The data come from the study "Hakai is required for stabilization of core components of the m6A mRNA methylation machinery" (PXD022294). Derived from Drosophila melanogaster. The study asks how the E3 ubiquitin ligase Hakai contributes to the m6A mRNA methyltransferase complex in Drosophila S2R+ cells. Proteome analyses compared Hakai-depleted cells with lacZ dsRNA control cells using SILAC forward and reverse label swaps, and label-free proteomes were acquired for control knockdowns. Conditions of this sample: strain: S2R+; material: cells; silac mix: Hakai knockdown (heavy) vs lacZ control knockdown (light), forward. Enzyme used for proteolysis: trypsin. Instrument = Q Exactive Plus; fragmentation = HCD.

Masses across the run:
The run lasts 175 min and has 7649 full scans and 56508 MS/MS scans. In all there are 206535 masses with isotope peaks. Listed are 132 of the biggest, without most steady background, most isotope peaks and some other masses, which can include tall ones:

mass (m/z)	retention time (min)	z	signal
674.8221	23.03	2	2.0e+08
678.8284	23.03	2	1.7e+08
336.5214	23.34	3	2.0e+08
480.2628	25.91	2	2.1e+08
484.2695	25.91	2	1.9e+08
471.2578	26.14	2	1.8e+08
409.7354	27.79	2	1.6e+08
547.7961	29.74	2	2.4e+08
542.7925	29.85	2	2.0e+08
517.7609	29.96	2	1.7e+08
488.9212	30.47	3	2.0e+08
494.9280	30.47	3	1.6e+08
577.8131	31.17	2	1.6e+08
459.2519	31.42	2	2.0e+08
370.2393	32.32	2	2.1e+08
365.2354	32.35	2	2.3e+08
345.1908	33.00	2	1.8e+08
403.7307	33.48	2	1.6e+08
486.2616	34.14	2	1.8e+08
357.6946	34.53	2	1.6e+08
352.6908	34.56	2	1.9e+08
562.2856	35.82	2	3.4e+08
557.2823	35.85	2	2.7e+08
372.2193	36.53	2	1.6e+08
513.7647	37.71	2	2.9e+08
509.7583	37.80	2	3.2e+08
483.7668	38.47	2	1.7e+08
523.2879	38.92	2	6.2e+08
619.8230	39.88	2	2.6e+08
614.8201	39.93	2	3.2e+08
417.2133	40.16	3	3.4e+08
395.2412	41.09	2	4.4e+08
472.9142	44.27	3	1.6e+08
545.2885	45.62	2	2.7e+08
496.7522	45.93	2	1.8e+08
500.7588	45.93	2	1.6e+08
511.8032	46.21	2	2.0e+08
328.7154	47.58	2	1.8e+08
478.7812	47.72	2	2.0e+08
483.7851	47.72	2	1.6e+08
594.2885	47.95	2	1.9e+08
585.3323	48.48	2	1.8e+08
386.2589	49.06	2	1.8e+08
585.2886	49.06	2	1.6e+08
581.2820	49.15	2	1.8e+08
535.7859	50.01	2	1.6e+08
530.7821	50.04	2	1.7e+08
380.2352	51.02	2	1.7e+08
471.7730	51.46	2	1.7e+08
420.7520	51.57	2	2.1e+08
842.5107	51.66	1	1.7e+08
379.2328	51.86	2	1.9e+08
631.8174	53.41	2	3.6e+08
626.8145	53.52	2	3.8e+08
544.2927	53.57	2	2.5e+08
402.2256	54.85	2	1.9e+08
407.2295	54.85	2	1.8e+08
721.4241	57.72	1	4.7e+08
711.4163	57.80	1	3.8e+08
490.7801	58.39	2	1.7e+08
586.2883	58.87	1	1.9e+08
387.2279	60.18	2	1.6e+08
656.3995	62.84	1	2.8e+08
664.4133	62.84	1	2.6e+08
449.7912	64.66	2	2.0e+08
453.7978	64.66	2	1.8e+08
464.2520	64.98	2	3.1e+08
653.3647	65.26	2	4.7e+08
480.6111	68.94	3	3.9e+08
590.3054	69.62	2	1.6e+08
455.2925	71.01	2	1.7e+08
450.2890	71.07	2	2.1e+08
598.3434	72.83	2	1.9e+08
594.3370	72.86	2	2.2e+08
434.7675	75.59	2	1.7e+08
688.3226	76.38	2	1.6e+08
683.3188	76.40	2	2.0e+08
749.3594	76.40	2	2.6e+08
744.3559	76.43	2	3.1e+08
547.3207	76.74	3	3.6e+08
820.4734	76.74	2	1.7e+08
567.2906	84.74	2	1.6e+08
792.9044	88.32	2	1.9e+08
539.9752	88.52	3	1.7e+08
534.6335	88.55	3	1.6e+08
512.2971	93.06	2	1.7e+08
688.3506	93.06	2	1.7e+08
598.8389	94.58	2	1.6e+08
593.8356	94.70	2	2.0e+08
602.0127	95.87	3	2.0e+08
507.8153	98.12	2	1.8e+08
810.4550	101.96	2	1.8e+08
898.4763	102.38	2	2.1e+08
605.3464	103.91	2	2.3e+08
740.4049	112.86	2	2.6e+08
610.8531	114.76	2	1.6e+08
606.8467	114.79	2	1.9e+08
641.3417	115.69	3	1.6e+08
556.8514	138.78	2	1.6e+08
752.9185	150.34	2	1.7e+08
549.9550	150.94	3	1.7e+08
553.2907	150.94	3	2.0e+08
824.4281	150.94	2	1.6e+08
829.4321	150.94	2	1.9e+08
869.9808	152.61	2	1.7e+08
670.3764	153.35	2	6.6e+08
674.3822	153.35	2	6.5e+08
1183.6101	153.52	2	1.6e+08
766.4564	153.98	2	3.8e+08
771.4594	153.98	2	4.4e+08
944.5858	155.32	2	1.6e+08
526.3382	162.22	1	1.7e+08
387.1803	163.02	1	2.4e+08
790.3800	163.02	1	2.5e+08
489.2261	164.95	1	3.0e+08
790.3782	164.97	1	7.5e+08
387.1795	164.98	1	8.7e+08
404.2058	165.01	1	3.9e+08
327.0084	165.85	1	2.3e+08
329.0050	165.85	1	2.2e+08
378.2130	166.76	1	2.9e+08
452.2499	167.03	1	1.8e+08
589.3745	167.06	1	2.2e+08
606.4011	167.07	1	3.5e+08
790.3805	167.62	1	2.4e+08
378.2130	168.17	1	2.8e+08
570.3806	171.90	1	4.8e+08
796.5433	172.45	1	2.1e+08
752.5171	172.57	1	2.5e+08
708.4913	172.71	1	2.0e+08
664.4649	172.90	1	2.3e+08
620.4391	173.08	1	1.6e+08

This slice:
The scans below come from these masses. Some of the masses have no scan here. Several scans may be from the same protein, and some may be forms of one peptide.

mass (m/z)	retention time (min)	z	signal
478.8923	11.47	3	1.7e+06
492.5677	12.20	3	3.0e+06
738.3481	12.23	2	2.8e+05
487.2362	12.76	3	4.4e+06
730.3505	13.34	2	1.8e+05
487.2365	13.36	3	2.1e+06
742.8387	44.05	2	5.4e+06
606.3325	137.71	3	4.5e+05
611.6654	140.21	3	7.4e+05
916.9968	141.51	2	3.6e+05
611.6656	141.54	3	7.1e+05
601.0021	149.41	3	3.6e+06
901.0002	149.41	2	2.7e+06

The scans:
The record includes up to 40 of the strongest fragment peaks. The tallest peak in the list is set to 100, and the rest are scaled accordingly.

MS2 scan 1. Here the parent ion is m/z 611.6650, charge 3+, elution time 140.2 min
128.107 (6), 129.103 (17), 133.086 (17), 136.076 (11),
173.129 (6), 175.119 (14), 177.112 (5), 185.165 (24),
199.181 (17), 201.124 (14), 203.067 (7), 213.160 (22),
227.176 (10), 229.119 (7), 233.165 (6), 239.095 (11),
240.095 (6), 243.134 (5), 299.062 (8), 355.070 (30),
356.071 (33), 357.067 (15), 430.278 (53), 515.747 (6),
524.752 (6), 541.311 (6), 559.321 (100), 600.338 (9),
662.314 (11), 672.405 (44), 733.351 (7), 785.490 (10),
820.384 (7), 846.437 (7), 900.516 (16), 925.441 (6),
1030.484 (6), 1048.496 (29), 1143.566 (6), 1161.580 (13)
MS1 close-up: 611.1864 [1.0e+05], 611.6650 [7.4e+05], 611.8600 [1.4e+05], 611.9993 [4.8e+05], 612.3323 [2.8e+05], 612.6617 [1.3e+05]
Peaks accounted for:
| m/z | ion |
|---|---|
| 175.119 | y1 |
| 199.181 | LI-CO internal |
| 201.124 | DL-CO internal |
| 203.067 | b2 |
| 227.176 | LI internal |
| 229.119 | DL internal |
| 243.134 | IE internal |
| 430.278 | y4 |
| 515.747 | b9-H2O++ |
| 524.752 | b9++ |
| 541.311 | y5-H2O |
| 559.321 | y5 |
| 662.314 | b5 |
| 672.405 | y6 |
| 785.490 | y7 |
| 820.384 | b7 |
| 900.516 | y8 |
| 1030.484 | b9-H2O |
| 1048.496 | b9 |
| 1143.566 | b10-H2O |
| 1161.580 | b10 |
What it could be:
  SDLKW[Dioxidation]TGLDLIEGVVR (confidence 85%)
  something else (confidence 15%)

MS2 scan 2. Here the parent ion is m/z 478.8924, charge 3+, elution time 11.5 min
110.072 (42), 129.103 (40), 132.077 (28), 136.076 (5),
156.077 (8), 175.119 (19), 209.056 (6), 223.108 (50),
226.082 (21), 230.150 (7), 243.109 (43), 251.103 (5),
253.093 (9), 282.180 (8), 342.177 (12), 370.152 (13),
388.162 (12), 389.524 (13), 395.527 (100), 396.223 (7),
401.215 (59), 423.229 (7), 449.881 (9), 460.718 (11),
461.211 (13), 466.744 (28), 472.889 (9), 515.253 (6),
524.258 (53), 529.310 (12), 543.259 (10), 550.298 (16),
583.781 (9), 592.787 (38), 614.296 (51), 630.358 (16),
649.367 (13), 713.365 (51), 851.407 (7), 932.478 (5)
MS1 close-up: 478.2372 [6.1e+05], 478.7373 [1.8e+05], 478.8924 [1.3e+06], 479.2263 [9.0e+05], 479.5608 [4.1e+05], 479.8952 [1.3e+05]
Peaks accounted for:
| m/z | ion |
|---|---|
| 110.072 | imm(H) |
| 136.076 | imm(Y) |
| 175.119 | y1 |
| 223.108 | a2 |
| 230.150 | TK internal |
| 251.103 | b2 |
| 253.093 | HN[Deamidated] internal |
| 370.152 | b3-H2O |
| 388.162 | b3 |
| 395.527 | y10+++ |
| 401.215 | y3 |
| 423.229 | y7++ |
| 449.881 | y11+++ |
| 466.744 | y8++ |
| 472.889 | precursor-H2O+++ |
| 515.253 | y9-H2O++ |
| 524.258 | y9++ |
| 529.310 | y4 |
| 583.781 | y10-H2O++ |
| 592.787 | y10++ |
| 630.358 | y5 |
| 932.478 | y8 |
What it could be:
  SYHN[Deamidated]SSQTKPER (confidence 99%)

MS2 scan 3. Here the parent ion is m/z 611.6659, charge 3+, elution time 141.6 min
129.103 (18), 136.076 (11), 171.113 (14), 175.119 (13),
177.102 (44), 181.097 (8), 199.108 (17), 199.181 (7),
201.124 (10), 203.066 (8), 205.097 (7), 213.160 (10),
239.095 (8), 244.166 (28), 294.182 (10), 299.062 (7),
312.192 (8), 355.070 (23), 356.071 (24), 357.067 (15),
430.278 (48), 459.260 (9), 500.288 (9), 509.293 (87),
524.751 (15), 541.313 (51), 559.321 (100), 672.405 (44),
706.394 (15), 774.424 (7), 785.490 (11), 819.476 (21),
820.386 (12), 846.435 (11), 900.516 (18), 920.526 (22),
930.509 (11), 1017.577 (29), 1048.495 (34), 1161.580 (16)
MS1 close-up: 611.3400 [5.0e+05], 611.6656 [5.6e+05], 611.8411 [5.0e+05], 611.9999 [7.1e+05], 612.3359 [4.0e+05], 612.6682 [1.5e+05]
Same precursor as scan 1. Shared peaks include scan 1's b9++, b10, y1, y4, y5, y6, y7 and y8.
Peaks accounted for:
| m/z | ion |
|---|---|
| 171.113 | GL internal |
| 175.119 | y1 |
| 203.066 | b2 |
| 430.278 | y4 |
| 524.751 | b9++ |
| 541.313 | y5-H2O |
| 559.321 | y5 |
| 672.405 | y6 |
| 785.490 | y7 |
| 820.386 | b7 |
| 900.516 | y8 |
| 1048.495 | b9 |
| 1161.580 | b10 |
What it could be:
  SDLKW[Dioxidation]TGLDLIEGVVR (confidence 85%)
  something else (confidence 15%)

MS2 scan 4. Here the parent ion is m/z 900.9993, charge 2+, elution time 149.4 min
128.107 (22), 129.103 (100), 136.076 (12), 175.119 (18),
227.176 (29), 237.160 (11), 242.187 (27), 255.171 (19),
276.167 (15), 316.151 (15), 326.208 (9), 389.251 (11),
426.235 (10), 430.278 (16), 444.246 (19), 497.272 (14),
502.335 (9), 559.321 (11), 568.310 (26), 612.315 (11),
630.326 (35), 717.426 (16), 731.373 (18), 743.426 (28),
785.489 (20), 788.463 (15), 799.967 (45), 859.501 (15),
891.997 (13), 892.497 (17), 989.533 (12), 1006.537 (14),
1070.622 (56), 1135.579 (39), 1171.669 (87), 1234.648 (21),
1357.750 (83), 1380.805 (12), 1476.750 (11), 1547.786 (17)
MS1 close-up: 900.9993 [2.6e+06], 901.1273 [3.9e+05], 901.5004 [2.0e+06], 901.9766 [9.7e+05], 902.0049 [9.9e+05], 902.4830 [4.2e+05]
Compared with scan 1, the neutral mass is about 31.99 Da lighter. Recurring here: scan 1's y1, y4, y5 and y7. Moved by the same mass: scan 1's b5 to 630.326.
Peaks accounted for:
| m/z | ion |
|---|---|
| 175.119 | y1 |
| 227.176 | LI internal |
| 242.187 | LK internal |
| 316.151 | b3 |
| 426.235 | b4-H2O |
| 430.278 | y4 |
| 444.246 | b4 |
| 559.321 | y5 |
| 612.315 | b5-H2O |
| 630.326 | b5 |
| 731.373 | b6 |
| 743.426 | y13++ |
| 785.489 | y7 |
| 799.967 | y14++ |
| 891.997 | precursor-H2O++ |
| 892.497 | precursor-H2O++ isotope |
| 1070.622 | y10 |
| 1171.669 | y11 |
| 1357.750 | y12 |
What it could be:
  SDLKWTGLDLIEGVVR (confidence 99%)

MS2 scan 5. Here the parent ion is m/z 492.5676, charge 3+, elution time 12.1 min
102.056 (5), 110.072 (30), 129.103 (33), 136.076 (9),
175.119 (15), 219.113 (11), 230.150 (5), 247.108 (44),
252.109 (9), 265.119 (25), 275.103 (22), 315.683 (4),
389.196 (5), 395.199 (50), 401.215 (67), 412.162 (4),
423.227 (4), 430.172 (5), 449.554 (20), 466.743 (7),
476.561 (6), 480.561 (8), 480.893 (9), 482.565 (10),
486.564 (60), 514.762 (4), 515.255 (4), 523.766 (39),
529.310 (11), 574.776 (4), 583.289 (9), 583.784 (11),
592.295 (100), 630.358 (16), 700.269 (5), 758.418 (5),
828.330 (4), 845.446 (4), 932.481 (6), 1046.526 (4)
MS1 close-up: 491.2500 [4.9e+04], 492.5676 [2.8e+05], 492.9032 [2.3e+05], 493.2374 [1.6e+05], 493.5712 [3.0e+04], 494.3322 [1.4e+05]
Relative to scan 2, the neutral mass is about 41.03 Da heavier. Recurring here: scan 2's y1, y3, y4, y5, y7++, y8 and y8++.
Peaks accounted for:
| m/z | ion |
|---|---|
| 102.056 | a1 |
| 110.072 | imm(H) |
| 136.076 | imm(Y) |
| 175.119 | y1 |
| 230.150 | TK internal |
| 252.109 | HN internal |
| 265.119 | a2 |
| 275.103 | b2-H2O |
| 315.683 | y5++ |
| 395.199 | y10+++ |
| 401.215 | y3 |
| 412.162 | b3-H2O |
| 423.227 | y7++ |
| 430.172 | b3 |
| 449.554 | y11+++ |
| 466.743 | y8++ |
| 486.564 | precursor-H2O+++ |
| 514.762 | y9-H2O++ |
| 515.255 | y9-NH3++ |
| 523.766 | y9++ |
| 529.310 | y4 |
| 583.289 | y10-H2O++ |
| 583.784 | y10-NH3++ |
| 592.295 | y10++ |
| 630.358 | y5 |
| 700.269 | b6-H2O |
| 758.418 | y6 |
| 828.330 | b7-H2O |
| 845.446 | y7 |
| 932.481 | y8 |
| 1046.526 | y9 |
What it could be:
  [Acetyl]-SYHNSSQTKPER (confidence 85%)
  something else (confidence 15%)

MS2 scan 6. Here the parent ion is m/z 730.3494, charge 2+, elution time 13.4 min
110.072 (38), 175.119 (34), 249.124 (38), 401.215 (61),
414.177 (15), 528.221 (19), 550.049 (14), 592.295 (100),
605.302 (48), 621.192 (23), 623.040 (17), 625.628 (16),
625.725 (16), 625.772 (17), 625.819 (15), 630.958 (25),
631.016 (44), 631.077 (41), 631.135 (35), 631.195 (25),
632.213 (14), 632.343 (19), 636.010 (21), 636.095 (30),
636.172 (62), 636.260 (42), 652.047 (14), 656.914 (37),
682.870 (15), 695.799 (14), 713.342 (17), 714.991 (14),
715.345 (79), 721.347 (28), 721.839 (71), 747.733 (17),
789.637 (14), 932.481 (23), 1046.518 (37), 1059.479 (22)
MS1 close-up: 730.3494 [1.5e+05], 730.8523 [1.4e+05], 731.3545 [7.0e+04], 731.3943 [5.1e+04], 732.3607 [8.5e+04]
Peaks accounted for: no assignments
What it could be: unknown

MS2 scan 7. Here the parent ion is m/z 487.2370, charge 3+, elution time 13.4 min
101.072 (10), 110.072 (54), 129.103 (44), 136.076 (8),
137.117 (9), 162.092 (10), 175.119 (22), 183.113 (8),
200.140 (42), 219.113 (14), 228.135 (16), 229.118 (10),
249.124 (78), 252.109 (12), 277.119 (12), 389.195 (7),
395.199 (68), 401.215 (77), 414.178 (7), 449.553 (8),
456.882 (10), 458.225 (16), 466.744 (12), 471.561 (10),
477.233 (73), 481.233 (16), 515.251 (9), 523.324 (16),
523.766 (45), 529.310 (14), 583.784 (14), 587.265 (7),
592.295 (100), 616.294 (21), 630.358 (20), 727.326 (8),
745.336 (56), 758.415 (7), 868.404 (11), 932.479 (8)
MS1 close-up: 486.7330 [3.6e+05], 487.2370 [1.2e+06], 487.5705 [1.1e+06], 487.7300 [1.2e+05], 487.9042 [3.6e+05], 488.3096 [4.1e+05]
Relative to scan 5, this peptide measures about 15.99 Da lighter. Shared peaks include scan 5's y5, y6, y8, y8++, y9++, y10++, y10+++ and y11+++. Shifted by that mass: that scan's b3 to 414.178.
Peaks accounted for:
| m/z | ion |
|---|---|
| 101.072 | imm(Q) |
| 110.072 | imm(H) |
| 136.076 | imm(Y) |
| 175.119 | y1 |
| 249.124 | a2 |
| 252.109 | HN internal |
| 277.119 | b2 |
| 395.199 | y10+++ |
| 401.215 | y3 |
| 414.178 | b3 |
| 449.553 | y11+++ |
| 466.744 | y8++ |
| 481.233 | precursor-H2O+++ |
| 515.251 | y9-NH3++ |
| 523.766 | y9++ |
| 529.310 | y4 |
| 583.784 | y10-NH3++ |
| 592.295 | y10++ |
| 630.358 | y5 |
| 758.415 | y6 |
| 932.479 | y8 |
What it could be:
  [Delta:H(2)C(2)]-SYHNSSQTKPER (confidence 70%)
  something else (confidence 30%)

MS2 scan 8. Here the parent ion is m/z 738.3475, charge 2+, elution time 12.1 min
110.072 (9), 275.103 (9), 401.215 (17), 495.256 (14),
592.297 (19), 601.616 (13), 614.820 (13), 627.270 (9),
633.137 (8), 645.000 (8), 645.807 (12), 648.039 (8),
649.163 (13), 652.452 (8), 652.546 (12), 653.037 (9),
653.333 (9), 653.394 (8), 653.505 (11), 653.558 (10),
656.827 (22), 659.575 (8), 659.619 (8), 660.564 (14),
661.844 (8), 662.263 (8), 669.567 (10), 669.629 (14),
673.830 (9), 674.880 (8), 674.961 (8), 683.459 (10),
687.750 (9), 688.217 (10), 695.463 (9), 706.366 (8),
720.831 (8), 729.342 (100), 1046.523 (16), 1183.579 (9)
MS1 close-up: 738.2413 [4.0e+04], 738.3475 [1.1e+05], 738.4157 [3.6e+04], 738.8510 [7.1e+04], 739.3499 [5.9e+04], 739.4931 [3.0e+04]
Peaks accounted for:
| m/z | ion |
|---|---|
| 110.072 | imm(H) |
| 275.103 | b2-H2O |
| 401.215 | y3 |
| 592.297 | y10++ |
| 673.830 | y11++ |
| 729.342 | precursor-H2O++ |
| 1046.523 | y9 |
| 1183.579 | y10 |
What it could be:
  [Acetyl]-SYHNSSQTKPER (confidence 35%)
  something else (confidence 65%)

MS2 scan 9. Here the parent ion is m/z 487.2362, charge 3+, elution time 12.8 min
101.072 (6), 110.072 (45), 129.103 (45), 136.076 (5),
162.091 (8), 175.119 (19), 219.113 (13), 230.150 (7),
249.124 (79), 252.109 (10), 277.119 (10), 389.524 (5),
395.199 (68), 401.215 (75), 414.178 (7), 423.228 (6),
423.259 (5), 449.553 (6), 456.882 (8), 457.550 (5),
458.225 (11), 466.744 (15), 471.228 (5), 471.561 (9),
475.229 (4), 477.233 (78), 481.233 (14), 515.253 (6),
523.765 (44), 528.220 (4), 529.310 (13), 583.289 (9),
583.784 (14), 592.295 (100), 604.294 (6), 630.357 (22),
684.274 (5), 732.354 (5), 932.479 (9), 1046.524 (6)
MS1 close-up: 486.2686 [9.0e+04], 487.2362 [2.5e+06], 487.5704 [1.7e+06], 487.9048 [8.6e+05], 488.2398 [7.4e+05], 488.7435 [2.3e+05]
Against scan 5, this peptide measures about 15.99 Da lighter. Shared peaks include scan 5's y7++, y8, y8++, y9, y9++, y10++, y10+++ and y11+++. Moved by the same mass: scan 5's b3 to 414.178.
Peaks accounted for:
| m/z | ion |
|---|---|
| 101.072 | imm(Q) |
| 110.072 | imm(H) |
| 136.076 | imm(Y) |
| 175.119 | y1 |
| 230.150 | TK internal |
| 249.124 | a2 |
| 252.109 | HN internal |
| 277.119 | b2 |
| 395.199 | y10+++ |
| 401.215 | y3 |
| 414.178 | b3 |
| 423.228 | y7++ |
| 449.553 | y11+++ |
| 466.744 | y8++ |
| 481.233 | precursor-H2O+++ |
| 515.253 | y9-NH3++ |
| 523.765 | y9++ |
| 528.220 | b4 |
| 529.310 | y4 |
| 583.289 | y10-H2O++ |
| 583.784 | y10-NH3++ |
| 592.295 | y10++ |
| 630.357 | y5 |
| 684.274 | b6-H2O |
| 932.479 | y8 |
| 1046.524 | y9 |
What it could be:
  [Delta:H(2)C(2)]-SYHNSSQTKPER (confidence 75%)
  something else (confidence 25%)

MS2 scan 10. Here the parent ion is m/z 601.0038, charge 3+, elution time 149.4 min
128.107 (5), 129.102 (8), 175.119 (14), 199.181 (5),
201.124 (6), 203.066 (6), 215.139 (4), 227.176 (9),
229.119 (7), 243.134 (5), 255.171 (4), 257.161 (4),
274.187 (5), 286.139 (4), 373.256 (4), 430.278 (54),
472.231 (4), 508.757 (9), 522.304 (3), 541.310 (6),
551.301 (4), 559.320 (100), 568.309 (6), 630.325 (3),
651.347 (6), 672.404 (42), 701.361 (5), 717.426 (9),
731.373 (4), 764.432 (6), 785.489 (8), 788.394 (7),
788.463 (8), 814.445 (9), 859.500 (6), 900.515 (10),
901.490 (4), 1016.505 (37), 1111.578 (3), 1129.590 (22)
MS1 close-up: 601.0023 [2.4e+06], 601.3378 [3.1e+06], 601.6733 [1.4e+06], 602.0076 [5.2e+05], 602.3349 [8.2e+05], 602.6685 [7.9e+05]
Same neutral mass as scan 4, in a different charge state and at about the same time. Shared peaks include scan 4's b5, b6, y1, y4, y5 and y7.
Peaks accounted for:
| m/z | ion |
|---|---|
| 175.119 | y1 |
| 199.181 | LI-CO internal |
| 201.124 | DL-CO internal |
| 203.066 | b2 |
| 215.139 | IE-CO internal |
| 227.176 | LI internal |
| 229.119 | DL internal |
| 243.134 | IE internal |
| 257.161 | y2-NH3 |
| 274.187 | y2 |
| 286.139 | GLD internal |
| 373.256 | y3 |
| 430.278 | y4 |
| 508.757 | b9++ |
| 541.310 | y5-H2O |
| 559.320 | y5 |
| 630.325 | b5 |
| 672.404 | y6 |
| 731.373 | b6 |
| 785.489 | y7 |
| 788.394 | b7 |
| 900.515 | y8 |
| 1016.505 | b9 |
| 1111.578 | b10-H2O |
| 1129.590 | b10 |
What it could be:
  SDLKWTGLDLIEGVVR (confidence 99%)

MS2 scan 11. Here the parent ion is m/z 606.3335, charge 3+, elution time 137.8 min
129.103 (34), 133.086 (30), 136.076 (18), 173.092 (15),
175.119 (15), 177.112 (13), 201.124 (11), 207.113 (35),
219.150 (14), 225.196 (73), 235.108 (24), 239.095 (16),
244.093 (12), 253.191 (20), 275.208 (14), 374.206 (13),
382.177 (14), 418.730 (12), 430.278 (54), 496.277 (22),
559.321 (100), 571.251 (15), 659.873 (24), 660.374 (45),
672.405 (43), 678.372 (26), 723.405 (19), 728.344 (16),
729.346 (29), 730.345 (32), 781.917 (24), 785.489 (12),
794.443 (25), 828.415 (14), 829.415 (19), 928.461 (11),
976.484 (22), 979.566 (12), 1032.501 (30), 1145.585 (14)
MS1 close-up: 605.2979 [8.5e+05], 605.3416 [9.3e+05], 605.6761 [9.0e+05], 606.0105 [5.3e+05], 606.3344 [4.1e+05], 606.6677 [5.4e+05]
Peaks accounted for:
| m/z | ion |
|---|---|
| 175.119 | y1 |
| 430.278 | y4 |
| 559.321 | y5 |
| 672.405 | y6 |
| 678.372 | y12-H2O++ |
| 730.345 | b6-NH3 |
| 785.489 | y7 |
| 1032.501 | b9 |
| 1145.585 | b10 |
What it could be:
  SDLKW[Oxidation]TGLDLIEGVVR (confidence 35%)
  something else (confidence 65%)

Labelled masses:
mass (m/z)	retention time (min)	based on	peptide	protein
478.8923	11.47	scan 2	SYHN[Deamidated]SSQTKPER	CCT1
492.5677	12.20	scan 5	[Acetyl]-SYHNSSQTKPER	CCT1
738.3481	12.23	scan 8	[Acetyl]-SYHNSSQTKPER (only a guess)	CCT1, if the peptide is right
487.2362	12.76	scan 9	[Delta:H(2)C(2)]-SYHNSSQTKPER (uncertain)	CCT1, if the peptide is right
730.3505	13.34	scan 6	unknown	-
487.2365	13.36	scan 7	[Delta:H(2)C(2)]-SYHNSSQTKPER (uncertain)	CCT1, if the peptide is right
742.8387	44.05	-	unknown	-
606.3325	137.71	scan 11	SDLKW[Oxidation]TGLDLIEGVVR (only a guess)	CCT1, if the peptide is right
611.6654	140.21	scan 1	SDLKW[Dioxidation]TGLDLIEGVVR	CCT1
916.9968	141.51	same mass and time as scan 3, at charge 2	SDLKW[Dioxidation]TGLDLIEGVVR	CCT1
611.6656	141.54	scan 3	SDLKW[Dioxidation]TGLDLIEGVVR	CCT1
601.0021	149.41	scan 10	SDLKWTGLDLIEGVVR	CCT1
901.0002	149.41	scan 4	SDLKWTGLDLIEGVVR	CCT1

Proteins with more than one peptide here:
- Scans 1, 2, 3, 4, 5 and 10: 2 peptides of T-complex protein 1 subunit alpha (CCT1, P12613). These scans cover residues 472-499 of its 557 residues. Scans 7, 8, 9 and 11 may belong here too.